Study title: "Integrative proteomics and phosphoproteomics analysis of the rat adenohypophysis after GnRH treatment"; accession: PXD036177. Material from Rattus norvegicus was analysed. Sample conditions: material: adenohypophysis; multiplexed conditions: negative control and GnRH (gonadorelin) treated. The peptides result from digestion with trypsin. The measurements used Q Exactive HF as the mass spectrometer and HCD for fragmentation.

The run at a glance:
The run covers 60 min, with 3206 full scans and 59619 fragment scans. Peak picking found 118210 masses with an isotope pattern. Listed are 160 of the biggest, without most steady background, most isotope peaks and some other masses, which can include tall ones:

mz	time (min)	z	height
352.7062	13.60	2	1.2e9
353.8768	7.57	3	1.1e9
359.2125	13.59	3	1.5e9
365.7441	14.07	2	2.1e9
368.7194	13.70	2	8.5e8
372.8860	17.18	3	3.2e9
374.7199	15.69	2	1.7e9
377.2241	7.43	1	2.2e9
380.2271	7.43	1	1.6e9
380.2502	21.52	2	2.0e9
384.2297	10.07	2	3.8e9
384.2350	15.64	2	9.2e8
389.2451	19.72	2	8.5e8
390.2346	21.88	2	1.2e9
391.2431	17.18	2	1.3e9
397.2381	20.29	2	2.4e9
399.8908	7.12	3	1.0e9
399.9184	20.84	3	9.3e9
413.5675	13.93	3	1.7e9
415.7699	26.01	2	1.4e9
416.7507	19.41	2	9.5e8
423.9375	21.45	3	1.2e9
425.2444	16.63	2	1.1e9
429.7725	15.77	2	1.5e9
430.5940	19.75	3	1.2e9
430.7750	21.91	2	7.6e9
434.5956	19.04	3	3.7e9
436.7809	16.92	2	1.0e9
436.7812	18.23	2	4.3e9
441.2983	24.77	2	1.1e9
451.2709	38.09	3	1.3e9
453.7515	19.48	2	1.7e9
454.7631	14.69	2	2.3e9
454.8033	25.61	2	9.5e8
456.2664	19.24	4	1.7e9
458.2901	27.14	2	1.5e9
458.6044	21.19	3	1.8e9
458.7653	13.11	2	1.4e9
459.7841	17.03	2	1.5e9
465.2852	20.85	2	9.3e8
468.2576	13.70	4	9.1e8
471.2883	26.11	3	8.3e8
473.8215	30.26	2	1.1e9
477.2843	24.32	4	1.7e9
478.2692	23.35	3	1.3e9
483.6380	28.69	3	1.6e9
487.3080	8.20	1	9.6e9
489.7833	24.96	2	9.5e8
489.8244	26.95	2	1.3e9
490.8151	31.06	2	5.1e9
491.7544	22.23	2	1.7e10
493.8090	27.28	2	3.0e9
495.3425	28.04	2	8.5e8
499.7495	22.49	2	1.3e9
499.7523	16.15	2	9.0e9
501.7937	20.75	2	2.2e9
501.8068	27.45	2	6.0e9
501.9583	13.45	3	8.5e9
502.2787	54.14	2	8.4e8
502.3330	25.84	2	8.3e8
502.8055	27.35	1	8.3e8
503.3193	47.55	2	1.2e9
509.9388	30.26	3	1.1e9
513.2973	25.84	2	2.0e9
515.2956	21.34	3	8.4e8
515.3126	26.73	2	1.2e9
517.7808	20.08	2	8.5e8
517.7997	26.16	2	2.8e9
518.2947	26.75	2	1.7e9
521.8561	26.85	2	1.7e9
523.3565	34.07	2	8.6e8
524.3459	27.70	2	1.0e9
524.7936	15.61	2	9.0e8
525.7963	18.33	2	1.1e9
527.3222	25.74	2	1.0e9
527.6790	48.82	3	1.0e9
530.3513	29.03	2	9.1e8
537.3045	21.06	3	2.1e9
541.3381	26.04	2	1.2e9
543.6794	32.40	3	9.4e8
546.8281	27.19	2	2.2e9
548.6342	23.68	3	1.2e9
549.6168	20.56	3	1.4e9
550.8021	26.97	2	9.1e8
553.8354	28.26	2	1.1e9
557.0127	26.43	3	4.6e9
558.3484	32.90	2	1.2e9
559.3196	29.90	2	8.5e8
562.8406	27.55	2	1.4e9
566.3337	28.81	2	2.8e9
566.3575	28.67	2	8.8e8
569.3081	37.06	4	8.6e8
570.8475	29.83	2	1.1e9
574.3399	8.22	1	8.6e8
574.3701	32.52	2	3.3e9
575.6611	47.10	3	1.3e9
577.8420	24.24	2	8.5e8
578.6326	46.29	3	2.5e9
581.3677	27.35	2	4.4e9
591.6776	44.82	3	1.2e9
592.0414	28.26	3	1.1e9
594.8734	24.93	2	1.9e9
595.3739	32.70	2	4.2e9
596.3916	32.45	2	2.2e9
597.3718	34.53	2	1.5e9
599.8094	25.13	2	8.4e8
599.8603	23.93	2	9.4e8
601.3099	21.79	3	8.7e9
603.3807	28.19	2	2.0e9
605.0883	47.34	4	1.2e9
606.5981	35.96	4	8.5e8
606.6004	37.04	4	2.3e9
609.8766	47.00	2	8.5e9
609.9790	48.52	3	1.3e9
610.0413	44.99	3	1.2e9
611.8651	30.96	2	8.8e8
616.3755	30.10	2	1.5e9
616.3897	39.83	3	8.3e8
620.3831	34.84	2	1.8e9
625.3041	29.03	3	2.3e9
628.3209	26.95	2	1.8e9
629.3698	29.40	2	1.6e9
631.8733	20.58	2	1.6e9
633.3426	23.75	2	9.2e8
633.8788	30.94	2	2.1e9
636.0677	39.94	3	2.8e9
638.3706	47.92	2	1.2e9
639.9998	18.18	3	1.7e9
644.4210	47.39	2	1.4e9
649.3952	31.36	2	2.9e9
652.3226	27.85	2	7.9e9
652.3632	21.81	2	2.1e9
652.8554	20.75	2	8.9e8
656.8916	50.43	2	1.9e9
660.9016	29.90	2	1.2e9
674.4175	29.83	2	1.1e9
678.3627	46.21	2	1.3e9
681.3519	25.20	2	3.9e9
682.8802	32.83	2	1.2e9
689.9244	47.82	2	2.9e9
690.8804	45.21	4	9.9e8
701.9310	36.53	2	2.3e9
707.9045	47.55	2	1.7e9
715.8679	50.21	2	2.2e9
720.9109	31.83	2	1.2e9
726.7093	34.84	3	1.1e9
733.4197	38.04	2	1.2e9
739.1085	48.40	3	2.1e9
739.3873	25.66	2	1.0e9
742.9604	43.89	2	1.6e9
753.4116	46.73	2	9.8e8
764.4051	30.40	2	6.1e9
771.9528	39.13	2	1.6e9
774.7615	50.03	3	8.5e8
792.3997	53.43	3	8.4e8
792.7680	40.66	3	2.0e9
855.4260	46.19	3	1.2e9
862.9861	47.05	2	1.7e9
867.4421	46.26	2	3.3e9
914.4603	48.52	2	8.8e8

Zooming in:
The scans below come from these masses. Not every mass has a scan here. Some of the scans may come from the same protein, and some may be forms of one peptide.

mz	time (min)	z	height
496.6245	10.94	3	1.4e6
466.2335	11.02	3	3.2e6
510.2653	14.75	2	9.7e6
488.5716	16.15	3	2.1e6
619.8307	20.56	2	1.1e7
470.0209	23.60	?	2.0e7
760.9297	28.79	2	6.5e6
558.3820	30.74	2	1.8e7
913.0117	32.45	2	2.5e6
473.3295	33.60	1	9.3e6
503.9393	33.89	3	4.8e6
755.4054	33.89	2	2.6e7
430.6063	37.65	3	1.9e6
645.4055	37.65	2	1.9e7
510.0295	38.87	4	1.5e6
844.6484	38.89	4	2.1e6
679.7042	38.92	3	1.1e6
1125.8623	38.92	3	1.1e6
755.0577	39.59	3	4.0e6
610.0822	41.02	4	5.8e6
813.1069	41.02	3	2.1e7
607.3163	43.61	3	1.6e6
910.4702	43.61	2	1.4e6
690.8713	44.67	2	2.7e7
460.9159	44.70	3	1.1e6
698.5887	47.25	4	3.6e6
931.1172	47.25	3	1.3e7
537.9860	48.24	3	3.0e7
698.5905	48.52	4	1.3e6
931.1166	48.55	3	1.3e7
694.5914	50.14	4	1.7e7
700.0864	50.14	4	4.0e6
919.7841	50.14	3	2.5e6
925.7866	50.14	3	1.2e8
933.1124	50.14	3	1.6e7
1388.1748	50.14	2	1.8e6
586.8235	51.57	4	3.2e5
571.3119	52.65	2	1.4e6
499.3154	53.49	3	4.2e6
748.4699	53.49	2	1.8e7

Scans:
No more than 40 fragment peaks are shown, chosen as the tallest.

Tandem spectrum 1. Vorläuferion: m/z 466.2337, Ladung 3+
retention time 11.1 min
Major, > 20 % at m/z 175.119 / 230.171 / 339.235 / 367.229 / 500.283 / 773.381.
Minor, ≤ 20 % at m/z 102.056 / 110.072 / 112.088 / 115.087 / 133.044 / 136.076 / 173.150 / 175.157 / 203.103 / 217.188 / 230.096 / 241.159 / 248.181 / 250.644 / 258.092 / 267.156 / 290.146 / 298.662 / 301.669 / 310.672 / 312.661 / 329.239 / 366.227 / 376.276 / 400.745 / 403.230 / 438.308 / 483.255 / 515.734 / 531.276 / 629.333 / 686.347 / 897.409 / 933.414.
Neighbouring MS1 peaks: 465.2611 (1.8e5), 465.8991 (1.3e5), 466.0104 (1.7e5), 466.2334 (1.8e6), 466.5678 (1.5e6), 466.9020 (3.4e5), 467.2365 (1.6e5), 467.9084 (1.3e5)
Explained peaks:
175.119: y1
290.146: y2
403.230: y3
500.283: y4
250.644: y4++
686.347: y6
773.381: y7
933.414: y8
515.734: y9++
367.229: b1
312.661: b3++
897.409: b6
483.255: y4-NH3
339.235: a1
230.096: internal-PC[Carbamidomethyl]-CO
258.092: internal-PC[Carbamidomethyl]
102.056: Imm-E
110.072: Imm-H
112.088: Imm-R-NH3
133.044: Imm-C(cam)
230.171: intact tag
Peptide call: [TMT6plex]-HPC[Carbamidomethyl]SGEPLDR
Probability correct: 0.99
Protein: 5-taurinomethyluridine-[tRNA] synthase subunit GTPB3, mitochondrial (Gtpbp3, Q5PQQ1)

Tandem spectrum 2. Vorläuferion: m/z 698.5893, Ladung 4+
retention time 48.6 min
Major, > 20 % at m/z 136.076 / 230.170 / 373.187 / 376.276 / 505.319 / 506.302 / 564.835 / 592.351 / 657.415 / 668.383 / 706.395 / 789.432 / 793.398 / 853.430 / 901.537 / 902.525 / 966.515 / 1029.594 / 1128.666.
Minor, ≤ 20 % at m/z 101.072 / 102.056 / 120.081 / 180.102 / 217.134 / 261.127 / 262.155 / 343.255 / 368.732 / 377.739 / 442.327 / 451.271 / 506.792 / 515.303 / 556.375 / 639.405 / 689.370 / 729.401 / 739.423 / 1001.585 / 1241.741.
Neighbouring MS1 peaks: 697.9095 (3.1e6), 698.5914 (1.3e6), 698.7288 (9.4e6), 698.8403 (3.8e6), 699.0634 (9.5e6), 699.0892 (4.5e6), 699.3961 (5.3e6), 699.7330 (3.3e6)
Explained peaks:
376.276: y1
505.319: y2
668.383: y3
739.423: y4
793.398: b5
729.401: b5-CH4SO
102.056: Imm-E
136.076: Imm-Y
230.170: intact tag
Peptide call: [TMT6plex]-M[Oxidation]TLSDPSELDELMSEEAYEK[TMT6plex]
Probability correct: 0.90
Protein: Glycine cleavage system H protein, mitochondrial (Gcsh, Q5I0P2)
Further peaks fit a co-eluting peptide: [TMT6plex]-IVNTPFQVLM[Oxidation]NSEK[TMT6plex], charge 3, m/z 698.73; its peaks: y3 592.351, b4 657.415, y4 706.395, y5 853.430, b6 901.537, y6 966.515, b7 1029.594, b8 1128.666, b9 1241.741

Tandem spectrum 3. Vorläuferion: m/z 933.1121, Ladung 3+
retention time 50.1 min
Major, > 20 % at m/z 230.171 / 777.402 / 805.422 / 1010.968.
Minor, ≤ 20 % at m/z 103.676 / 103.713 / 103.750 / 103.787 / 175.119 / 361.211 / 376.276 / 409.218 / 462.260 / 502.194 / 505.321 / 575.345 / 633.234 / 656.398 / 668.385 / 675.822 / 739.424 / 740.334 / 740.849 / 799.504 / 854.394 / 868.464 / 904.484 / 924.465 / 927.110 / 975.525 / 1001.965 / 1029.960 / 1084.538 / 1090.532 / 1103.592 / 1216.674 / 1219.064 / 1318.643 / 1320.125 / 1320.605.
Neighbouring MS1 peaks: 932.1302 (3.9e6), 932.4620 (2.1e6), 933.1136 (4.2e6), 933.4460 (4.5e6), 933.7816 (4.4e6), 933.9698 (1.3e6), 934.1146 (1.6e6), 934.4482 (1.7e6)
Relative to scan 2, the neutral mass is about 5.99 Da heavier. Recurring here: scan 2's y1, y2, y3 and y4.
Explained peaks:
376.276: y1
505.321: y2
668.385: y3
739.424: y4
868.464: y5
1084.538: y7
1010.968: y15++
1219.064: y19++
361.211: b1
462.260: b2
575.345: b3
777.402: b5
1090.532: b8
1318.643: b10
1001.965: y15-H2O++
927.110: parent-H2O+++
230.171: intact tag
Peptide call: [TMT6plex]-MTLSDPSELDELMSEEAYEK[TMT6plex] with a sodium ion in place of a proton (+21.982 Da); the site is not settled
Probability correct: 0.90
Protein: Glycine cleavage system H protein, mitochondrial (Gcsh, Q5I0P2)

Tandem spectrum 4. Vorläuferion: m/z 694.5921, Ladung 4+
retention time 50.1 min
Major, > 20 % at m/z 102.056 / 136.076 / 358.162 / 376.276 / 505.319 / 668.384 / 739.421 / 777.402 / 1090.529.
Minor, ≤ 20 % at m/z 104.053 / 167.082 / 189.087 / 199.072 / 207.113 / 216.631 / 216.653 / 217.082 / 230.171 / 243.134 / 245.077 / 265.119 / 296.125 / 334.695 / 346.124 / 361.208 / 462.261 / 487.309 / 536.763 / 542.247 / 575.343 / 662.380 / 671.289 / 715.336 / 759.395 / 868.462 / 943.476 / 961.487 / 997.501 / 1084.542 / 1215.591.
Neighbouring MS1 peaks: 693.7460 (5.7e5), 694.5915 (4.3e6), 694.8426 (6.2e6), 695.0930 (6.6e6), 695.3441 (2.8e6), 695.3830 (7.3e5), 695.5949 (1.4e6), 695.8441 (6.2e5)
Relative to scan 2, this peptide measures about 15.99 Da lighter. Shared peaks include scan 2's y1, y2, y3 and y4. Shifted by that mass: that scan's b5 to 777.402.
Explained peaks:
376.276: y1
505.319: y2
668.384: y3
334.695: y3++
739.421: y4
868.462: y5
997.501: y6
1084.542: y7
361.208: b1
462.261: b2
575.343: b3
662.380: b4
777.402: b5
961.487: b7
1090.529: b8
487.309: y2-H2O
759.395: b5-H2O
943.476: b7-H2O
189.087: internal-SE-CO
199.072: internal-SE-H2O
217.082: internal-SE
243.134: internal-EL
245.077: internal-DE
346.124: internal-SEE
358.162: internal-ELD
542.247: internal-PSELD
671.289: internal-PSELDE
102.056: Imm-E
104.053: Imm-M
136.076: Imm-Y
230.171: intact tag
Peptide call: [TMT6plex]-MTLSDPSELDELMSEEAYEK[TMT6plex]
Probability correct: 0.99
Protein: Glycine cleavage system H protein, mitochondrial (Gcsh, Q5I0P2)

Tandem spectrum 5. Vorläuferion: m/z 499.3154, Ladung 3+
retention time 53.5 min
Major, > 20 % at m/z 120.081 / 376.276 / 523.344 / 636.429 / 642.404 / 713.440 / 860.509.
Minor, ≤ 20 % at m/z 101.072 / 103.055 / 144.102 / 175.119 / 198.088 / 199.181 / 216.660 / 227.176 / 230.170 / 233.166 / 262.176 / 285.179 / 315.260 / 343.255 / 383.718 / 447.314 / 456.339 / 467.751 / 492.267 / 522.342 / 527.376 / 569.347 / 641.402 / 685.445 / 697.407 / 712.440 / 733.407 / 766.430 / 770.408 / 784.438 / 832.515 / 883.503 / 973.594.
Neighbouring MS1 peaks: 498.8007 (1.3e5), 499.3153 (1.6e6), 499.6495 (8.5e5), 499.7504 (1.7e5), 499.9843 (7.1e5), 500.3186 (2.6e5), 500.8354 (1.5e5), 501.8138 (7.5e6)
Explained peaks:
376.276: y1
523.344: y2
262.176: y2++
636.429: y3
343.255: b1
456.339: b2
527.376: b3
642.404: b4
713.440: b5
860.509: b6
973.594: b7
315.260: a1
685.445: a5
832.515: a6
120.081: Imm-F
230.170: intact tag
Peptide call: [TMT6plex]-IIADAFLFK[TMT6plex]
Probability correct: 0.99
Protein: Isopentenyl-diphosphate Delta-isomerase 1 (Idi1, O35760)

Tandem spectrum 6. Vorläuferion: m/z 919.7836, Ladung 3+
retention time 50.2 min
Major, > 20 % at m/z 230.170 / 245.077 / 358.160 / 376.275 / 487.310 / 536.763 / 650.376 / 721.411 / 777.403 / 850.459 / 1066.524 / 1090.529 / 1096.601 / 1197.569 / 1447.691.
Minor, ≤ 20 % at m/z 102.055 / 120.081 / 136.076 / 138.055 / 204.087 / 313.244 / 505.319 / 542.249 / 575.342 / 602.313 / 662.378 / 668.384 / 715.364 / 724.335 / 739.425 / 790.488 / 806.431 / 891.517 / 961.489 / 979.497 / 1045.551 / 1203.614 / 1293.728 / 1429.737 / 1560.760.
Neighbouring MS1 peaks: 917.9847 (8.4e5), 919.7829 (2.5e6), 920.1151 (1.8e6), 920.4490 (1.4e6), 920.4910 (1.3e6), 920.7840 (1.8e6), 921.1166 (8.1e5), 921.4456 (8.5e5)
Explained peaks: no ion series assigned
Peptide call: unassigned

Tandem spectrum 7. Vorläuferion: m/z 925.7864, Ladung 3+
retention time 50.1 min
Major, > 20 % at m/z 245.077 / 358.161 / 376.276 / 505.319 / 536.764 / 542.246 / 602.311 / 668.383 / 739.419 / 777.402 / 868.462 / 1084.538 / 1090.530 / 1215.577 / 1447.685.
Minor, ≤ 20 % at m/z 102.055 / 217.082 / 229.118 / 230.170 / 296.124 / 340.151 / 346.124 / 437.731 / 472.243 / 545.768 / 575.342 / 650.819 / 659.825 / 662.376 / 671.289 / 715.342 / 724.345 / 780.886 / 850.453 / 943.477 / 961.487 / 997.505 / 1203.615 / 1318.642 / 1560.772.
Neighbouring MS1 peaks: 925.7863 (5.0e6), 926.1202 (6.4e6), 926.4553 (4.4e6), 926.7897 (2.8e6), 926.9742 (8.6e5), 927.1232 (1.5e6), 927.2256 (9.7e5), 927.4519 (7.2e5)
The same neutral mass as scan 4, at another charge and at about the same time. Shared peaks include that scan's b8, y1, y2, y3, y4, y5, y6 and y7.
Explained peaks:
376.276: y1
505.319: y2
668.383: y3
739.419: y4
868.462: y5
997.505: y6
1084.538: y7
1215.577: y8
575.342: b3
662.376: b4
777.402: b5
961.487: b7
1090.530: b8
1203.615: b9
1318.642: b10
1447.685: b11
1560.772: b12
850.453: y5-H2O
943.477: b7-H2O
217.082: internal-SE
229.118: internal-LD
245.077: internal-DE
340.151: internal-ELD-H2O
346.124: internal-SEE
358.161: internal-ELD
542.246: internal-PSELD
671.289: internal-PSELDE
102.055: Imm-E
230.170: intact tag
Peptide call: [TMT6plex]-MTLSDPSELDELMSEEAYEK[TMT6plex]
Probability correct: 0.99
Protein: Glycine cleavage system H protein, mitochondrial (Gcsh, Q5I0P2)

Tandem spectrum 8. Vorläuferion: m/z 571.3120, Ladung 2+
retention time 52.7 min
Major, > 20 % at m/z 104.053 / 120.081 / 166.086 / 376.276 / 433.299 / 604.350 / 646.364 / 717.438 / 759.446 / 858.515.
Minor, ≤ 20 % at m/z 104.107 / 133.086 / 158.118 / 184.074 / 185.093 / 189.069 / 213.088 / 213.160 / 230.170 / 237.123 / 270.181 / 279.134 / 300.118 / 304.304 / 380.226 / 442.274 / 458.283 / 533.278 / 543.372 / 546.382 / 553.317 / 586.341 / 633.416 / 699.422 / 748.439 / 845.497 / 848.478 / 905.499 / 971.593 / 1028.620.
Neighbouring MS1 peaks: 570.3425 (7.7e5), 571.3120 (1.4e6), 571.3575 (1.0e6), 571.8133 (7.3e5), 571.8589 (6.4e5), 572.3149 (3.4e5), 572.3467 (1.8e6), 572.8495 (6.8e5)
Explained peaks:
166.086: y1
237.123: y2
604.350: b4
717.438: b5
848.478: b6
905.499: b7
586.341: b4-H2O
699.422: b5-H2O
104.053: Imm-M
120.081: Imm-F
230.170: intact tag
Peptide call: [TMT6plex]-SISSLMGAF
Probability correct: 0.99
Protein: cGMP-inhibited 3',5'-cyclic phosphodiesterase 3B (Pde3b, Q63085)

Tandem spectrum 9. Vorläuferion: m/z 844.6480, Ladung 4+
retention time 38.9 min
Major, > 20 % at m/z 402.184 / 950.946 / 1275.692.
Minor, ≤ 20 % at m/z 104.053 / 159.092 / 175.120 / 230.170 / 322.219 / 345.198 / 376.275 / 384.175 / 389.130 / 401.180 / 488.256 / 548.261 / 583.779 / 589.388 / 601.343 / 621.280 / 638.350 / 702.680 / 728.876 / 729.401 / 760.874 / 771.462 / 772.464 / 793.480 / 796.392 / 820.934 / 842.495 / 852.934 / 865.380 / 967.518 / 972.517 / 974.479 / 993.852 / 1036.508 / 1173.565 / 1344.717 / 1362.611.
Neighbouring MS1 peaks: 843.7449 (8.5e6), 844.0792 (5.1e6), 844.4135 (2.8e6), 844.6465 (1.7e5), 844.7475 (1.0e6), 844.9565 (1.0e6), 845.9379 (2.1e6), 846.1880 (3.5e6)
Explained peaks:
175.120: y1
1036.508: y9
1173.565: y10
950.946: y18++
488.256: b2
601.343: b3
729.401: b4
974.479: b6
1362.611: b10
389.130: internal-SADD
104.053: Imm-M
230.170: intact tag
Peptide call: [TMT6plex]-EELQNMSADDLPDSASQAAHPQDSALSYR
Probability correct: 0.90
Protein: GTPase activating protein and VPS9 domains 1 (Gapvd1, A0A8I5Y674)

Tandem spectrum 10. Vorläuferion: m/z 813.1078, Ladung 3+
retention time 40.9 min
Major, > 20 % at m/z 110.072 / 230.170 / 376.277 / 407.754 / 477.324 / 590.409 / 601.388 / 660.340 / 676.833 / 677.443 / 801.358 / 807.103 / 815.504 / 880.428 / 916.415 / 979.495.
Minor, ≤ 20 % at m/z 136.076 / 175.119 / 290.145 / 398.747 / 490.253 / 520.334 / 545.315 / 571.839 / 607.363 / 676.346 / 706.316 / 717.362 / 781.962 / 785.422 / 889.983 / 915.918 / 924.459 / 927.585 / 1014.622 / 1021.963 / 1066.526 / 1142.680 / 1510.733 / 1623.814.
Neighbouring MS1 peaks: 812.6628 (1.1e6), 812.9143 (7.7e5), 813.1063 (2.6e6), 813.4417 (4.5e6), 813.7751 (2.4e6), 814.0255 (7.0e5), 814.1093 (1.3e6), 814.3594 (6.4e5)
Explained peaks:
376.277: y1
477.324: y2
590.409: y3
677.443: y4
407.754: y5++
927.585: y6
1014.622: y7
1142.680: y9
571.839: y9++
545.315: b3
660.340: b4
717.362: b5
880.428: b6
979.495: b7
1066.526: b8
1510.733: b13
1623.814: b14
924.459: b16++
398.747: y5-H2O++
807.103: parent-H2O+++
110.072: Imm-H
136.076: Imm-Y
230.170: intact tag
Peptide call: [TMT6plex]-DSLDGYVSTQGASLHSLTK[TMT6plex]
Probability correct: 0.99
Protein: Plasminogen (Plg, Q01177)

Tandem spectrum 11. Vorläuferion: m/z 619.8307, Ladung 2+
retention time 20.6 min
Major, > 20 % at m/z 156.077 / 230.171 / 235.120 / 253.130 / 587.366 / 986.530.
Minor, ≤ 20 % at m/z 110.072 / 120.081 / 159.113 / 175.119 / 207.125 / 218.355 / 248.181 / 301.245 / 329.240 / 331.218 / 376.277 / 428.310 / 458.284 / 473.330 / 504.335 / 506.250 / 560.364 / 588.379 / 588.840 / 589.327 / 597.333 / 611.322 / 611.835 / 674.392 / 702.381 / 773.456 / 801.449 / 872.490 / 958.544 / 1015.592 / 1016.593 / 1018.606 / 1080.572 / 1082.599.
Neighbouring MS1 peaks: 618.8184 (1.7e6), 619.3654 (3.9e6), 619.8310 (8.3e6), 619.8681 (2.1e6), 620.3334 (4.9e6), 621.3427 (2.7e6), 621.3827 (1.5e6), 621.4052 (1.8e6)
Explained peaks:
156.077: y1
253.130: y2
329.240: b1
428.310: b2
702.381: b5
801.449: b6
872.490: b7
986.530: b8
235.120: y2-H2O
301.245: a1
773.456: a6
611.322: parent-NH3++
110.072: Imm-H
230.171: intact tag
Peptide call: [TMT6plex]-VVGGC[Carbamidomethyl]VANPH
Probability correct: 0.99
Protein: Plasminogen (Plg, Q01177)

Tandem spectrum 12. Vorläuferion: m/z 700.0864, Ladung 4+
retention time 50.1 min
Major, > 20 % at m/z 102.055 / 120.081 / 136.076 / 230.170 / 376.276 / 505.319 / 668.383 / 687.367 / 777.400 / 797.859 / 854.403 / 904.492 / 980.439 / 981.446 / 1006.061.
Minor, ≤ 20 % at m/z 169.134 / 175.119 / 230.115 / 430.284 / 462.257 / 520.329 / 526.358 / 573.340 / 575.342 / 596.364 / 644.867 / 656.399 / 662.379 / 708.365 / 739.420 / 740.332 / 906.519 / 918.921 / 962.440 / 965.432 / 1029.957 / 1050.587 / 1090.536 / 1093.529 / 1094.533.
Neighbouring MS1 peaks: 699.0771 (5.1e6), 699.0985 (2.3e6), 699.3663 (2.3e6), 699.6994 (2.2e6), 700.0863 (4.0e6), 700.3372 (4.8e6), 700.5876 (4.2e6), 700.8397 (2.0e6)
Same neutral mass as scan 3, at another charge and at about the same time. Recurring here: scan 3's b2, b3, b5, b8, y1, y2, y3 and y4.
Explained peaks:
376.276: y1
505.319: y2
668.383: y3
739.420: y4
797.859: y11++
854.403: y12++
918.921: y13++
962.440: y14++
462.257: b2
575.342: b3
662.379: b4
777.400: b5
1090.536: b8
102.055: Imm-E
136.076: Imm-Y
230.170: intact tag
Peptide call: [TMT6plex]-MTLSDPSELDELMSEEAYEK[TMT6plex] + a sodium ion in place of a proton (+21.982 Da) (site open)
Probability correct: 0.90
Protein: Glycine cleavage system H protein, mitochondrial (Gcsh, Q5I0P2)

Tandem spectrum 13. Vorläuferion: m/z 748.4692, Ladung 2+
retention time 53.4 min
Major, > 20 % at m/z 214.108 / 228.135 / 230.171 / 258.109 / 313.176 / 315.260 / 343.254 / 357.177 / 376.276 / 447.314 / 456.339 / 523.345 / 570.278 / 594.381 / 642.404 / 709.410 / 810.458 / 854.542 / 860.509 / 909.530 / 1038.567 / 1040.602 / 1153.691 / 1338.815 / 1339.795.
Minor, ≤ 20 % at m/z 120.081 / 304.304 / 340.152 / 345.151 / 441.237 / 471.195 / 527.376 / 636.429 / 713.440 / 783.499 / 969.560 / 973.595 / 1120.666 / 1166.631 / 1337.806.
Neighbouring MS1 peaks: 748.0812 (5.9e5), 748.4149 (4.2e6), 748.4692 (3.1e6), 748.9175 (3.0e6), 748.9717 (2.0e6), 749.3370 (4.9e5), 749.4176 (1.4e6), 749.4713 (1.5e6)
The same neutral mass as scan 5, in a different charge state and at about the same time. Shared peaks include that scan's b3, b4, b5, b6, b7, y1, y2 and y3.
Explained peaks:
376.276: y1
523.345: y2
636.429: y3
783.499: y4
854.542: y5
969.560: y6
1040.602: y7
1153.691: y8
343.254: b1
456.339: b2
527.376: b3
642.404: b4
713.440: b5
860.509: b6
973.595: b7
1120.666: b8
315.260: a1
258.109: internal-ADA
120.081: Imm-F
230.171: intact tag
Peptide call: [TMT6plex]-IIADAFLFK[TMT6plex]
Probability correct: 0.99
Protein: Isopentenyl-diphosphate Delta-isomerase 1 (Idi1, O35760)

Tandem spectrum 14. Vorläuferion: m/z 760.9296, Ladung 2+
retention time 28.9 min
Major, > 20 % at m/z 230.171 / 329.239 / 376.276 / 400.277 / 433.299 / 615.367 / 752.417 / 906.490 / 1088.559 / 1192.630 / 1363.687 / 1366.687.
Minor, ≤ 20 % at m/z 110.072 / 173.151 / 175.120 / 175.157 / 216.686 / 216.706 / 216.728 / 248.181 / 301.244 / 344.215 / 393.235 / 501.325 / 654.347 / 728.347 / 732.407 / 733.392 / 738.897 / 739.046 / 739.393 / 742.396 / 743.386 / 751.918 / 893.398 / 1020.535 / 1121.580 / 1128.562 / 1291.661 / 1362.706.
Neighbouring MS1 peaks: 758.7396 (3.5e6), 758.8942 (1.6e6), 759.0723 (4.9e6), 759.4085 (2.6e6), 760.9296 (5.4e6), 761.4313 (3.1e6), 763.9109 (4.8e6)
Explained peaks:
376.276: y1
433.299: y2
906.490: y6
1020.535: y7
1121.580: y8
1192.630: y9
329.239: b1
400.277: b2
501.325: b3
615.367: b4
1088.559: b8
1128.562: b9-NH3
301.244: a1
751.918: parent-H2O++
752.417: parent-NH3++
230.171: intact tag
Peptide call: [TMT6plex]-VATNPNFDGK[TMT6plex]
Probability correct: 0.99
Protein: Atlastin-1 (Atl1, Q6PST4)

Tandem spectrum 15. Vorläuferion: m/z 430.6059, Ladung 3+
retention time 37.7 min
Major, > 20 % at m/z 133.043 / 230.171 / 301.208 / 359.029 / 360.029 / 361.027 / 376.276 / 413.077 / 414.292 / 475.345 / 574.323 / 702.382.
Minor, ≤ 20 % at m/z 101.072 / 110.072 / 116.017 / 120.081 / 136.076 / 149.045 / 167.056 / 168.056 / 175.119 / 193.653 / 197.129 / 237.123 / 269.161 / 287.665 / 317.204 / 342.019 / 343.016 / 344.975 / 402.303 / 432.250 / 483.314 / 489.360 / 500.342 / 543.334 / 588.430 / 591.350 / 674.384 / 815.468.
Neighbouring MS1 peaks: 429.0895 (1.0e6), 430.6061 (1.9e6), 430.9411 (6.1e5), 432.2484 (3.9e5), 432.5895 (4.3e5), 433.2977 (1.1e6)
Explained peaks:
376.276: y1
475.345: y2
588.430: y3
301.208: b1
414.292: b2
574.323: b3
702.382: b4
815.468: b5
674.384: a4
101.072: Imm-Q
133.043: Imm-C(cam)
230.171: intact tag
Peptide call: [TMT6plex]-AIC[Carbamidomethyl]QLVK[TMT6plex]
Probability correct: 0.99
Protein: WD repeat-containing protein 37 (Wdr37, A0ABK0LE87)

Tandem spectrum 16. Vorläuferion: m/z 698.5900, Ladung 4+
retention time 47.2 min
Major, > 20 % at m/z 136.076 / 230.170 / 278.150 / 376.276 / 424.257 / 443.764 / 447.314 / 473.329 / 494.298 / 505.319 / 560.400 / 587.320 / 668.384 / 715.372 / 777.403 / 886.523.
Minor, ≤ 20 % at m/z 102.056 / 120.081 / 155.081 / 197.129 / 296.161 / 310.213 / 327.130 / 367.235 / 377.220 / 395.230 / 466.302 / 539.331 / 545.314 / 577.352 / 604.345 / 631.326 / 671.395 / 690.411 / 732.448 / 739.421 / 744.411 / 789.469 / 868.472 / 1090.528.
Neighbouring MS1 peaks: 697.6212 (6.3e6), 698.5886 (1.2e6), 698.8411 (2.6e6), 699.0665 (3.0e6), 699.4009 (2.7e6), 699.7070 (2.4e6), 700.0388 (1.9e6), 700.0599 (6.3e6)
The same precursor as scan 2. A modification may sit on another residue here, which would move the fragments between the two sites. Shared peaks include that scan's y1, y2, y3 and y4.
Explained peaks:
376.276: y1
505.319: y2
668.384: y3
739.421: y4
777.403: b5
1090.528: b8
102.056: Imm-E
136.076: Imm-Y
230.170: intact tag
Peptide call: [TMT6plex]-MTLSDPSELDELM[Oxidation]SEEAYEK[TMT6plex]
Probability correct: 0.90
Protein: Glycine cleavage system H protein, mitochondrial (Gcsh, Q5I0P2)

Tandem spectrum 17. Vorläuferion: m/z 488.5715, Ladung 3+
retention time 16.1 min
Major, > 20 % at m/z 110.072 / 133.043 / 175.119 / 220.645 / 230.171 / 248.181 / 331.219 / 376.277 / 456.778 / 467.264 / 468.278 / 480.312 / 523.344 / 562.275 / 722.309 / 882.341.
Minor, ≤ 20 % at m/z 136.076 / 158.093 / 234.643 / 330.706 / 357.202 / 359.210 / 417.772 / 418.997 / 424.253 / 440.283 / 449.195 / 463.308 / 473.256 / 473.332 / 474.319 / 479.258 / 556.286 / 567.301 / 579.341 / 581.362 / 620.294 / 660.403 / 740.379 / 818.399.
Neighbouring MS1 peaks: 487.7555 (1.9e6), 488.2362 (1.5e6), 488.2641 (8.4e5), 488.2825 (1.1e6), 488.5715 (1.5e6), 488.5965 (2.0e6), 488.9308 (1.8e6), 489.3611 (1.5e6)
Explained peaks:
175.119: y1
449.195: y3
562.275: y4
722.309: y5
882.341: y6
331.219: b1
468.278: b2
234.643: b2++
581.362: b3
158.093: y1-NH3
440.283: a2
110.072: Imm-H
133.043: Imm-C(cam)
230.171: intact tag
Peptide call: [TMT6plex]-THIC[Carbamidomethyl]C[Carbamidomethyl]LNC[Carbamidomethyl]R selected as M+1
Probability correct: 0.99
Protein: ubiquitinyl hydrolase 1 (Usp38, D3Z8K5)

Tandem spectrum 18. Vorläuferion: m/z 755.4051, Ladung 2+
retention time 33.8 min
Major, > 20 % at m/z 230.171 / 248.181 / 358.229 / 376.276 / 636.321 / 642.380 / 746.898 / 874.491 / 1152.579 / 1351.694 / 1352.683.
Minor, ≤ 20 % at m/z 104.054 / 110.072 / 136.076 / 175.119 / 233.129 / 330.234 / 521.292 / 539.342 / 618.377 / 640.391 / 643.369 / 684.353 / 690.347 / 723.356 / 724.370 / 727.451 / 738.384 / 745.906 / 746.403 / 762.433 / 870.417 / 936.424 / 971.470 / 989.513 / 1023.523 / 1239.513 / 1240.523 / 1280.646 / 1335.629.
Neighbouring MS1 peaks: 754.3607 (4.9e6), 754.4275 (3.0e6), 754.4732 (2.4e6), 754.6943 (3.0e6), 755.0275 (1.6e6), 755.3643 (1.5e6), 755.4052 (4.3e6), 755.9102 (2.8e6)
Explained peaks:
376.276: y1
539.342: y2
640.391: y3
874.491: y5
989.513: y6
1152.579: y7
358.229: b1
521.292: b2
636.321: b3
723.356: b4
870.417: b5
971.470: b6
330.234: a1
746.403: parent-H2O++
746.898: parent-NH3++
136.076: Imm-Y
230.171: intact tag
Peptide call: [TMT6plex]-QYDSFTYK[TMT6plex]
Probability correct: 0.99
Protein: Transmembrane emp24 domain-containing protein 3 (Tmed3, Q6AY25)

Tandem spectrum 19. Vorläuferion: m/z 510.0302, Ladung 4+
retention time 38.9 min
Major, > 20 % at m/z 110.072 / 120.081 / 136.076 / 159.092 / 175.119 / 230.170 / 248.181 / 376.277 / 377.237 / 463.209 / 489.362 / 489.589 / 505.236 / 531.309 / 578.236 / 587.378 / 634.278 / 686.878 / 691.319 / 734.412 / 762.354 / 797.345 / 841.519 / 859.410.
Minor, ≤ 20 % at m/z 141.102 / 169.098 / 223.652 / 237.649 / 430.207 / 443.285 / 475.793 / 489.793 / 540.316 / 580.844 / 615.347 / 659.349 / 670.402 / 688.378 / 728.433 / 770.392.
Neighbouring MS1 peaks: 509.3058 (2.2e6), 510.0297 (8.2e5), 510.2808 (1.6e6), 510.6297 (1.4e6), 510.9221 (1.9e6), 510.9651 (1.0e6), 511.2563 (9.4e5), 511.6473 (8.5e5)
Explained peaks:
175.119: y1
463.209: y3
578.236: y4
691.319: y5
762.354: y6
859.410: y7
430.207: y7++
615.347: b3
728.433: b4
841.519: b5
489.793: b6++
540.316: b7++
531.309: b7-H2O++
580.844: b8-H2O++
110.072: Imm-H
120.081: Imm-F
230.170: intact tag
Peptide call: [TMT6plex]-TFHLLHTVPALDQC[Carbamidomethyl]R
Probability correct: 0.99
Protein: DDB1 and CUL4 associated factor 1 (Dcaf1, A0ABK0LL35)
Further peaks fit a co-eluting peptide: [TMT6plex]-FPLM[Oxidation]YEENSR, charge 3, m/z 510.92; its peaks: y4 505.236, b3 587.378, y5 634.278, b4 734.412, y6 797.345

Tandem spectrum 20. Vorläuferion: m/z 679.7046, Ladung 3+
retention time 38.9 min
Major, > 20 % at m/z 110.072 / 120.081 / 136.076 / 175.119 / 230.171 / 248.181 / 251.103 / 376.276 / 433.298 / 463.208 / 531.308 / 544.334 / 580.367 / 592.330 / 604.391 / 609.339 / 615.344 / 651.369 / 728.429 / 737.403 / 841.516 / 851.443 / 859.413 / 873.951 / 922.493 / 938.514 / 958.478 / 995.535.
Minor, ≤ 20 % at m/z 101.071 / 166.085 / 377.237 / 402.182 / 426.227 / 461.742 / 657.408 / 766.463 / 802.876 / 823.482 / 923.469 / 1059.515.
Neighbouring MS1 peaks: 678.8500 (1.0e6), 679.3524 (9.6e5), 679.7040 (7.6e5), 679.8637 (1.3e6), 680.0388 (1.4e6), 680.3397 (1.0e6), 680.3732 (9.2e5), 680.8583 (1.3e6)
Same neutral mass as scan 19, in a different charge state and at about the same time. Recurring here: that scan's b3, b4, b5, y1, y3 and y7.
Explained peaks:
175.119: y1
463.208: y3
859.413: y7
958.478: y8
1059.515: y9
615.344: b3
728.429: b4
841.516: b5
531.308: b7-H2O++
101.071: Imm-Q
110.072: Imm-H
120.081: Imm-F
230.171: intact tag
Peptide call: [TMT6plex]-TFHLLHTVPALDQC[Carbamidomethyl]R
Probability correct: 0.98
Protein: DDB1 and CUL4 associated factor 1 (Dcaf1, A0ABK0LL35)

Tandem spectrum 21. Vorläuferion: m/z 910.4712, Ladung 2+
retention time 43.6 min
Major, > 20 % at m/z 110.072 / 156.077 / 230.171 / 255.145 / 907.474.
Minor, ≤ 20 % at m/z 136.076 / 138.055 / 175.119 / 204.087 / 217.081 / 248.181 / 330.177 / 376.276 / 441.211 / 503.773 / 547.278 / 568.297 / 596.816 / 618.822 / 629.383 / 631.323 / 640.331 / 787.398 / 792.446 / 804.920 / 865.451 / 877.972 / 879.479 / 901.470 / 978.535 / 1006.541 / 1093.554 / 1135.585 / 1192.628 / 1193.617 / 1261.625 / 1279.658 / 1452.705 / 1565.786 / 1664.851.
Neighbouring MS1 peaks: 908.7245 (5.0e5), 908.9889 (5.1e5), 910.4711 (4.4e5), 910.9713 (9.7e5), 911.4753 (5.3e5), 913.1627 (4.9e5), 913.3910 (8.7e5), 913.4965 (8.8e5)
Explained peaks:
156.077: y1
255.145: y2
629.383: b4
792.446: b5
907.474: b6
1006.541: b7
1135.585: b8
1452.705: b11
1565.786: b12
1664.851: b13
879.479: a6
901.470: parent-H2O++
217.081: internal-SE
110.072: Imm-H
136.076: Imm-Y
230.171: intact tag
Peptide call: [TMT6plex]-TANLYDVETSELVH
Probability correct: 0.99
Protein: WD repeat-containing protein 37 (Wdr37, A0ABK0LE87)

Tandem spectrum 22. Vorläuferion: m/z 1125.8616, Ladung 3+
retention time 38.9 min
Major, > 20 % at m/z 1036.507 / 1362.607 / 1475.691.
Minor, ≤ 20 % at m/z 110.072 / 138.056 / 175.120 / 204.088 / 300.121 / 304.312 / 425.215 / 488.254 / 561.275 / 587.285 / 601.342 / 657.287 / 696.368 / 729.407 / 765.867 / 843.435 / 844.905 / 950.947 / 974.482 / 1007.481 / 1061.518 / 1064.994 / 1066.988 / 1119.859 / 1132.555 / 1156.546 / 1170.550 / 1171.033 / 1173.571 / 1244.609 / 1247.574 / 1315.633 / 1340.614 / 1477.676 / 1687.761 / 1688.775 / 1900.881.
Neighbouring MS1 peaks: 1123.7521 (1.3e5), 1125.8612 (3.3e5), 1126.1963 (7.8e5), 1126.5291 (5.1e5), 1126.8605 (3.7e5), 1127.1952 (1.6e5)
The same neutral mass as scan 9, in a different charge state and at about the same time. The peaks in common include that scan's b3, b4, b6, b10, y1, y9, y10 and y18++.
Explained peaks:
175.120: y1
425.215: y3
696.368: y6
1036.507: y9
1173.571: y10
587.285: y10++
1244.609: y11
1315.633: y12
765.867: y14++
1688.775: y16
844.905: y16++
1900.881: y18
950.947: y18++
1007.481: y19++
1064.994: y20++
488.254: b2
601.342: b3
729.407: b4
843.435: b5
974.482: b6
1061.518: b7
1132.555: b8
1247.574: b9
1362.607: b10
1475.691: b11
1687.761: b13
1170.550: b20++
1340.614: b23++
1156.546: y10-NH3
1119.859: parent-H2O+++
300.121: internal-PDS
110.072: Imm-H
Peptide call: [TMT6plex]-EELQNMSADDLPDSASQAAHPQDSALSYR
Probability correct: 0.99
Protein: GTPase activating protein and VPS9 domains 1 (Gapvd1, A0A8I5Y674)

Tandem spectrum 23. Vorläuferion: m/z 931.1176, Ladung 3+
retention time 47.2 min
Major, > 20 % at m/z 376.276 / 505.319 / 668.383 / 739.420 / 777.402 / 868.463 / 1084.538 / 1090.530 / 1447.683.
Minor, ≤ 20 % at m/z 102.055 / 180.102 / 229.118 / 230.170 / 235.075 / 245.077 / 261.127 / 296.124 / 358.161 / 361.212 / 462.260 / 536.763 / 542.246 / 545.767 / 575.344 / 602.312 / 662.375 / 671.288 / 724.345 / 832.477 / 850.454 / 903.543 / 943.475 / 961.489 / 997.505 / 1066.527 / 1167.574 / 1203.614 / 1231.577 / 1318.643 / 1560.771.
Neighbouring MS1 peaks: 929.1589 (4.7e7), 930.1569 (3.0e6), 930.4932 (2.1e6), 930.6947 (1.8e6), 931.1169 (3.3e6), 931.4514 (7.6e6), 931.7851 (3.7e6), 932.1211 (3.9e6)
Same neutral mass as scan 16, in a different charge state and at about the same time. The peaks in common include that scan's b5, b8, y1, y2, y3 and y4.
Explained peaks:
376.276: y1
505.319: y2
668.383: y3
739.420: y4
868.463: y5
997.505: y6
1084.538: y7
1231.577: y8
361.212: b1
462.260: b2
575.344: b3
662.375: b4
777.402: b5
961.489: b7
1090.530: b8
1203.614: b9
1318.643: b10
1447.683: b11
1560.771: b12
850.454: y5-H2O
1066.527: y7-H2O
1167.574: y8-CH4SO
943.475: b7-H2O
229.118: internal-LD
235.075: internal-M[Oxidation]S
245.077: internal-DE
261.127: internal-LM[Oxidation]
358.161: internal-ELD
542.246: internal-PSELD
671.288: internal-PSELDE
102.055: Imm-E
230.170: intact tag
Peptide call: [TMT6plex]-MTLSDPSELDELM[Oxidation]SEEAYEK[TMT6plex]
Probability correct: 0.99
Protein: Glycine cleavage system H protein, mitochondrial (Gcsh, Q5I0P2)

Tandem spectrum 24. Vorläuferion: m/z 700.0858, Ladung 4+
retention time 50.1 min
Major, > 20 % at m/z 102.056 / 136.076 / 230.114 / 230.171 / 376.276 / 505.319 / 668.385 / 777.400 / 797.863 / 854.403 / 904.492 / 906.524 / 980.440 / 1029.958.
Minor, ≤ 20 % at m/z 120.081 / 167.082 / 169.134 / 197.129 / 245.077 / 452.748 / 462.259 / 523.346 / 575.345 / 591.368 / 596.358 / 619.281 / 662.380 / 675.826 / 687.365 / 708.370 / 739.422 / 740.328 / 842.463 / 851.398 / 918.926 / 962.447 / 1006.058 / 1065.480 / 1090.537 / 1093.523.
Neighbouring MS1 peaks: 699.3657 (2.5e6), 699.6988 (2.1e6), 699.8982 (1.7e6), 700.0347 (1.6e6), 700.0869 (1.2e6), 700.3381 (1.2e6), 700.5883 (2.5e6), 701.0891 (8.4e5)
Explained peaks: no ion series assigned
Peptide call: no confident match

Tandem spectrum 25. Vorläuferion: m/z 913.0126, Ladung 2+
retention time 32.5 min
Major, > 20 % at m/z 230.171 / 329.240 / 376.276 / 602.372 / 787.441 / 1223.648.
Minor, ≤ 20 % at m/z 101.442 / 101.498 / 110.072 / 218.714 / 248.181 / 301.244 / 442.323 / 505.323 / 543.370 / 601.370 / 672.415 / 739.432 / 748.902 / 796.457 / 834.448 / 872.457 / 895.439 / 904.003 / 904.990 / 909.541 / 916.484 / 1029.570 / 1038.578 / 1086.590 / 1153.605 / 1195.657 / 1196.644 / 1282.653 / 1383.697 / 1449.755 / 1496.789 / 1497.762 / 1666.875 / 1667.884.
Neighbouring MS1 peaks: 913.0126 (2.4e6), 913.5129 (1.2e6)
Explained peaks:
376.276: y1
505.323: y2
602.372: y3
739.432: y4
796.457: y5
909.541: y6
1038.578: y7
1153.605: y8
1282.653: y9
1383.697: y10
1496.789: y11
748.902: y11++
329.240: b1
442.323: b2
543.370: b3
672.415: b4
787.441: b5
916.484: b6
1029.570: b7
1086.590: b8
1223.648: b9
1449.755: b11
301.244: a1
1195.657: a9
904.003: parent-H2O++
110.072: Imm-H
230.171: intact tag
Peptide call: [TMT6plex]-VLTEDELGHPEK[TMT6plex]
Probability correct: 0.99
Protein: Farnesyl pyrophosphate synthase (Fdps, P05369)

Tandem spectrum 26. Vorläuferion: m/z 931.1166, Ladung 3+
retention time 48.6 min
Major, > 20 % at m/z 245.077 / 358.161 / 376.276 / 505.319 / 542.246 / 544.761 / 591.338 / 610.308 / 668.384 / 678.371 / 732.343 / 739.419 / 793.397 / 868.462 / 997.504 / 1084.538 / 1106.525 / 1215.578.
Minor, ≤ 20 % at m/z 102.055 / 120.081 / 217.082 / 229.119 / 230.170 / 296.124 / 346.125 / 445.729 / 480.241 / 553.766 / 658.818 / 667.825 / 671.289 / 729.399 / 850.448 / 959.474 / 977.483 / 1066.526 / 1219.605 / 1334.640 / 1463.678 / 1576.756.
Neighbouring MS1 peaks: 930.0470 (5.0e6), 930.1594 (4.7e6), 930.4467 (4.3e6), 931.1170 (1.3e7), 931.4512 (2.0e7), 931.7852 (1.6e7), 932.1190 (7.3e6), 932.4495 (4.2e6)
The same neutral mass as scan 2, in a different charge state and at about the same time. Shared peaks include that scan's b5, y1, y2, y3 and y4.
Explained peaks:
376.276: y1
505.319: y2
668.384: y3
739.419: y4
868.462: y5
997.504: y6
1084.538: y7
1215.578: y8
591.338: b3
678.371: b4
793.397: b5
977.483: b7
1106.525: b8
1219.605: b9
1334.640: b10
1463.678: b11
1576.756: b12
850.448: y5-H2O
1066.526: y7-H2O
729.399: b5-CH4SO
959.474: b7-H2O
217.082: internal-SE
229.119: internal-LD
245.077: internal-DE
346.125: internal-SEE
358.161: internal-ELD
542.246: internal-PSELD
671.289: internal-PSELDE
102.055: Imm-E
230.170: intact tag
Peptide call: [TMT6plex]-M[Oxidation]TLSDPSELDELMSEEAYEK[TMT6plex]
Probability correct: 0.99
Protein: Glycine cleavage system H protein, mitochondrial (Gcsh, Q5I0P2)

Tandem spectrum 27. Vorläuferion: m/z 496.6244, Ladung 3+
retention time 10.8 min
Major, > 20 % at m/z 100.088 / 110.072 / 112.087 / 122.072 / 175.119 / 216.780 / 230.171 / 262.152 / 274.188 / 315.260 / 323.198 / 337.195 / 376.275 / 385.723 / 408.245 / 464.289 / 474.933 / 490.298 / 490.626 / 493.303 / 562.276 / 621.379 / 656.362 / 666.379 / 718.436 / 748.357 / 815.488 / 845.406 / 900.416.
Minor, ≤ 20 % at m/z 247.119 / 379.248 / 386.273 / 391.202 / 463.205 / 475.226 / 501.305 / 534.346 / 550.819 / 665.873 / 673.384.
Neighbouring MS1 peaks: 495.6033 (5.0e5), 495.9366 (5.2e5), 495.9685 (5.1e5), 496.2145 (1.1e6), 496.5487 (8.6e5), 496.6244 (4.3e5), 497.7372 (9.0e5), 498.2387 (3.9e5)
Explained peaks:
376.275: y1
534.346: y3
621.379: y4
718.436: y5
815.488: y6
408.245: y6++
386.273: b1
673.384: b4
337.195: b4++
385.723: b5++
656.362: b4-NH3
490.626: parent-H2O+++
112.087: Imm-R-NH3
230.171: intact tag
Peptide call: [TMT6plex]-RGTEPPSSAK[TMT6plex]
Probability correct: 0.99
Protein: Trimeric intracellular cation channel type B (Tmem38b, Q68FV1)

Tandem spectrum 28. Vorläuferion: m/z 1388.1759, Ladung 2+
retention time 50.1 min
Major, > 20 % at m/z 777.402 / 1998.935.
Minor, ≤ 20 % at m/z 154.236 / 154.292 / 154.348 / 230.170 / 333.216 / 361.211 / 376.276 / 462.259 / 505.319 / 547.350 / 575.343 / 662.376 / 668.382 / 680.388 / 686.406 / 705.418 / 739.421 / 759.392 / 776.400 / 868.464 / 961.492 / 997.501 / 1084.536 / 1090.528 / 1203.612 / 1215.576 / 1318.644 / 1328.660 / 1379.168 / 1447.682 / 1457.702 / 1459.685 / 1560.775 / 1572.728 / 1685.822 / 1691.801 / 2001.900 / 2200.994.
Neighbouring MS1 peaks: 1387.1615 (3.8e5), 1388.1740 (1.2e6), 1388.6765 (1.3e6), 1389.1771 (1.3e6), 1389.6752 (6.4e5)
The same neutral mass as scan 7, in a different charge state and at about the same time. The peaks in common include that scan's y1, y2, y3, y4, y5, y6, y7 and y8.
Explained peaks:
376.276: y1
505.319: y2
668.382: y3
739.421: y4
868.464: y5
997.501: y6
1084.536: y7
1215.576: y8
1328.660: y9
1457.702: y10
1572.728: y11
1685.822: y12
1998.935: y15
2200.994: y17
361.211: b1
462.259: b2
575.343: b3
662.376: b4
777.402: b5
961.492: b7
1090.528: b8
1203.612: b9
1318.644: b10
1447.682: b11
1560.775: b12
1691.801: b13
759.392: b5-H2O
333.216: a1
547.350: a3
1379.168: parent-H2O++
230.170: intact tag
Peptide call: [TMT6plex]-MTLSDPSELDELMSEEAYEK[TMT6plex]
Probability correct: 0.99
Protein: Glycine cleavage system H protein, mitochondrial (Gcsh, Q5I0P2)

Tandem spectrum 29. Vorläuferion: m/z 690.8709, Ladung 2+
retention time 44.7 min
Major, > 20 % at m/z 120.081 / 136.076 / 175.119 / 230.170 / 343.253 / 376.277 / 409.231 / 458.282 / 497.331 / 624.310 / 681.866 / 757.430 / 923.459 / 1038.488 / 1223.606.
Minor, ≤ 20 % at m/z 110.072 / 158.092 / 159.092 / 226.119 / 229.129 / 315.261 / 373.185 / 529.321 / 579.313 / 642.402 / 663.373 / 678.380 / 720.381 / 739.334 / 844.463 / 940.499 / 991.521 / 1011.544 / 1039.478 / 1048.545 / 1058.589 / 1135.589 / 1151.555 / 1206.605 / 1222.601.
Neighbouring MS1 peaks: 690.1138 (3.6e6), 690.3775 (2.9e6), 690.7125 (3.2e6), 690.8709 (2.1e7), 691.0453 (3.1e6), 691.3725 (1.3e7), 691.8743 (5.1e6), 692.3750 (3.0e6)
Explained peaks:
175.119: y1
624.310: y6
739.334: y7
923.459: y9
1038.488: y10
343.253: b1
458.282: b2
529.321: b3
642.402: b4
757.430: b5
844.463: b6
991.521: b7
1048.545: b8
1135.589: b9
1206.605: b10
158.092: y1-NH3
229.129: y2-NH3
373.185: y4-NH3
315.261: a1
681.866: parent-H2O++
120.081: Imm-F
230.170: intact tag
Peptide call: [TMT6plex]-LDALDSFGSAR
Probability correct: 0.99
Protein: Zinc finger CCCH-type containing 7B (Zc3h7b, A0ABK0L6W0)

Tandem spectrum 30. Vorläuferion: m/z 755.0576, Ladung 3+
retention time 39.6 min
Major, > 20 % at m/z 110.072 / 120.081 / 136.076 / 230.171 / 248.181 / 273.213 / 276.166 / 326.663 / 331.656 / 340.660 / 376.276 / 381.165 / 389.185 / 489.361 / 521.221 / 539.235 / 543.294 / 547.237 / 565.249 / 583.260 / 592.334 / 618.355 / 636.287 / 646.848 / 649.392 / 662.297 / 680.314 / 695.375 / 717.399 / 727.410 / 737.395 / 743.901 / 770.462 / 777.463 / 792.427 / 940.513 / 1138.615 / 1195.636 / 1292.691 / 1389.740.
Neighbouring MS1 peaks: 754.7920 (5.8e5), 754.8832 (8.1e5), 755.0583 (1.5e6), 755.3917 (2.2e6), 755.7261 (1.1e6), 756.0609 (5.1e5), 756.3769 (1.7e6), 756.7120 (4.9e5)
Explained peaks:
376.276: y1
489.361: y2
649.392: y3
940.513: y5
1138.615: y7
1195.636: y8
1292.691: y9
646.848: y9++
1389.740: y10
695.375: y10++
743.901: y11++
792.427: y12++
381.165: b1
583.260: b3
680.314: b4
565.249: b3-H2O
662.297: b4-H2O
543.294: internal-PPPPPG
136.076: Imm-Y
230.171: intact tag
Peptide call: [TMT6plex]-C[Trioxidation]TTPPPPPGPTYQC[Carbamidomethyl]LK[TMT6plex]
Probability correct: 0.90
Protein: Plasminogen (Plg, Q01177)

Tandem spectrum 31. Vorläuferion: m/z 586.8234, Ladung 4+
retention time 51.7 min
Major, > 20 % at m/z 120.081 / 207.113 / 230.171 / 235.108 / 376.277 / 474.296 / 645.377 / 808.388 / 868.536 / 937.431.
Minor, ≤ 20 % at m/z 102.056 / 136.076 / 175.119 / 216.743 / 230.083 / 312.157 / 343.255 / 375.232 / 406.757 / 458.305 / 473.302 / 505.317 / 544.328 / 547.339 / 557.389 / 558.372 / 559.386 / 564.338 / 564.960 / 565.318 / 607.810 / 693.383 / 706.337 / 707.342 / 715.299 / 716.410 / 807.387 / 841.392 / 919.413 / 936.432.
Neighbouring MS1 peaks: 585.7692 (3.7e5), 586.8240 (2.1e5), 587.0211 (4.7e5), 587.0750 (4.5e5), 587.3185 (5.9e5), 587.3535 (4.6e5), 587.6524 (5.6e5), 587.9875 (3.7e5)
Explained peaks:
376.277: y1
505.317: y2
716.410: b5
102.056: Imm-E
120.081: Imm-F
230.171: intact tag
Peptide call: [TMT6plex]-ANVMALVAVAEHAGEFEK[TMT6plex]
Probability correct: 0.50
Other candidates: other, 0.50
Protein: TatD DNase domain containing 3 (Tatdn3, M0R5U3), if the peptide is right

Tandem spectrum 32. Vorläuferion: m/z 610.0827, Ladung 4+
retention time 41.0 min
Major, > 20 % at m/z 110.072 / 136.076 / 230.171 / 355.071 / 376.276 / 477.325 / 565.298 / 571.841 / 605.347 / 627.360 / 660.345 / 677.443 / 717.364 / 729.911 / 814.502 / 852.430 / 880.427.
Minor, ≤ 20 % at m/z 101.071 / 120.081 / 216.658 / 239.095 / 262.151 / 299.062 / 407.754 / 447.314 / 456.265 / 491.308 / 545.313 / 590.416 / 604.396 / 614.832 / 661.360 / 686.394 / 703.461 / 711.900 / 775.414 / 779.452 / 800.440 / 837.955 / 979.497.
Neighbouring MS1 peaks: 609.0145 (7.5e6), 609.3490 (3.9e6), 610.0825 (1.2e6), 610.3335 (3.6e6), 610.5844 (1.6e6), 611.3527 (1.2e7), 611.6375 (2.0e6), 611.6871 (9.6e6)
Same neutral mass as scan 10, at another charge and at about the same time. Recurring here: scan 10's b5, b6, b7, y1, y2, y4, y5++ and y9++.
Explained peaks:
376.276: y1
477.325: y2
677.443: y4
814.502: y5
407.754: y5++
571.841: y9++
686.394: y11++
729.911: y12++
779.452: y13++
545.313: b3
660.345: b4
717.364: b5
880.427: b6
979.497: b7
627.360: y10-NH3++
852.430: a6
101.071: Imm-Q
110.072: Imm-H
136.076: Imm-Y
230.171: intact tag
Peptide call: [TMT6plex]-DSLDGYVSTQGASLHSLTK[TMT6plex]
Probability correct: 0.99
Protein: Plasminogen (Plg, Q01177)

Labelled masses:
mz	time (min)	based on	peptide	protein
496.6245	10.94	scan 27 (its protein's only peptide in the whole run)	[TMT6plex]-RGTEPPSSAK[TMT6plex]	Tmem38b (rests on one peptide)
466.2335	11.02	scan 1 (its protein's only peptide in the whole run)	[TMT6plex]-HPC[Carbamidomethyl]SGEPLDR	Gtpbp3 (rests on one peptide)
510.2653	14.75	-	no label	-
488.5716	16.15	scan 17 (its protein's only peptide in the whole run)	[TMT6plex]-THIC[Carbamidomethyl]C[Carbamidomethyl]LNC[Carbamidomethyl]R selected as M+1	Usp38 (rests on one peptide)
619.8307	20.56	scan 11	[TMT6plex]-VVGGC[Carbamidomethyl]VANPH	Plg
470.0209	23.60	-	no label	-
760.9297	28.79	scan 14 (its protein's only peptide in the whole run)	[TMT6plex]-VATNPNFDGK[TMT6plex]	Atl1 (rests on one peptide)
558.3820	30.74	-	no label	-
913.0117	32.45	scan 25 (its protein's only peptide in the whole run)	[TMT6plex]-VLTEDELGHPEK[TMT6plex]	Fdps (rests on one peptide)
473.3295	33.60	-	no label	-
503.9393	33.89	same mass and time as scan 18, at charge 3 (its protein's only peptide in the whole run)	[TMT6plex]-QYDSFTYK[TMT6plex]	Tmed3 (rests on one peptide)
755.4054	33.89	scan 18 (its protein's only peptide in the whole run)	[TMT6plex]-QYDSFTYK[TMT6plex]	Tmed3 (rests on one peptide)
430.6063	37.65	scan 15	[TMT6plex]-AIC[Carbamidomethyl]QLVK[TMT6plex]	Wdr37
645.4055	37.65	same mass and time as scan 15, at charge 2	[TMT6plex]-AIC[Carbamidomethyl]QLVK[TMT6plex]	Wdr37
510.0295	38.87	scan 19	[TMT6plex]-TFHLLHTVPALDQC[Carbamidomethyl]R	Dcaf1
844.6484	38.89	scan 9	[TMT6plex]-EELQNMSADDLPDSASQAAHPQDSALSYR	Gapvd1
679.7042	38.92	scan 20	[TMT6plex]-TFHLLHTVPALDQC[Carbamidomethyl]R	Dcaf1
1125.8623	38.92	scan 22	[TMT6plex]-EELQNMSADDLPDSASQAAHPQDSALSYR	Gapvd1
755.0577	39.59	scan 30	[TMT6plex]-C[Trioxidation]TTPPPPPGPTYQC[Carbamidomethyl]LK[TMT6plex]	Plg
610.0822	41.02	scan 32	[TMT6plex]-DSLDGYVSTQGASLHSLTK[TMT6plex]	Plg
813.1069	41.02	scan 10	[TMT6plex]-DSLDGYVSTQGASLHSLTK[TMT6plex]	Plg
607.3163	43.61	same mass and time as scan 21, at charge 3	[TMT6plex]-TANLYDVETSELVH	Wdr37
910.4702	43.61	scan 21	[TMT6plex]-TANLYDVETSELVH	Wdr37
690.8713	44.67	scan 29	[TMT6plex]-LDALDSFGSAR	Zc3h7b
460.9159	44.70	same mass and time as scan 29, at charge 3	[TMT6plex]-LDALDSFGSAR	Zc3h7b
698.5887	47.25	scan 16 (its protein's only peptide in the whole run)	[TMT6plex]-MTLSDPSELDELM[Oxidation]SEEAYEK[TMT6plex]	Gcsh (rests on one peptide)
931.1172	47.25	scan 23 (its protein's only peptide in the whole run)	[TMT6plex]-MTLSDPSELDELM[Oxidation]SEEAYEK[TMT6plex]	Gcsh (rests on one peptide)
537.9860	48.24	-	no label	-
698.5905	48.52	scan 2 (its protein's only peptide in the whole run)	[TMT6plex]-M[Oxidation]TLSDPSELDELMSEEAYEK[TMT6plex]	Gcsh (rests on one peptide)
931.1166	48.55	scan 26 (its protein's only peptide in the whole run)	[TMT6plex]-M[Oxidation]TLSDPSELDELMSEEAYEK[TMT6plex]	Gcsh (rests on one peptide)
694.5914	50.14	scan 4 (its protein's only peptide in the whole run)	[TMT6plex]-MTLSDPSELDELMSEEAYEK[TMT6plex]	Gcsh (rests on one peptide)
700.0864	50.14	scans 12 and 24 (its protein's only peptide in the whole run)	[TMT6plex]-MTLSDPSELDELMSEEAYEK[TMT6plex] plus a sodium ion in place of a proton (+21.982 Da), site not determined	Gcsh (rests on one peptide)
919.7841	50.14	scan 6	no label	-
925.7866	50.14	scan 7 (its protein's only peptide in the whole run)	[TMT6plex]-MTLSDPSELDELMSEEAYEK[TMT6plex]	Gcsh (rests on one peptide)
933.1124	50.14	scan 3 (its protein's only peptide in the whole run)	[TMT6plex]-MTLSDPSELDELMSEEAYEK[TMT6plex] + a sodium ion in place of a proton (+21.982 Da) (site open)	Gcsh (rests on one peptide)
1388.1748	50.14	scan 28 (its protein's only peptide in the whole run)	[TMT6plex]-MTLSDPSELDELMSEEAYEK[TMT6plex]	Gcsh (rests on one peptide)
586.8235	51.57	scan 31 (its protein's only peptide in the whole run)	[TMT6plex]-ANVMALVAVAEHAGEFEK[TMT6plex] (uncertain)	Tatdn3, if the peptide is right (rests on one peptide)
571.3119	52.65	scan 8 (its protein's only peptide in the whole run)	[TMT6plex]-SISSLMGAF	Pde3b (rests on one peptide)
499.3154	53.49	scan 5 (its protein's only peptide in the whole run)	[TMT6plex]-IIADAFLFK[TMT6plex]	Idi1 (rests on one peptide)
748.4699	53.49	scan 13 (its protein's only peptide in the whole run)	[TMT6plex]-IIADAFLFK[TMT6plex]	Idi1 (rests on one peptide)

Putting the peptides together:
- Scans 10, 11, 30 and 32: 3 peptides of Plasminogen (Plg, Q01177). These scans cover residues 20-38, 262-277 and 582-591 of its 812 residues.
- Scans 15 and 21: 2 peptides of WD repeat-containing protein 37 (Wdr37, A0ABK0LE87). These scans cover residues 144-150 and 306-319 of its 496 residues.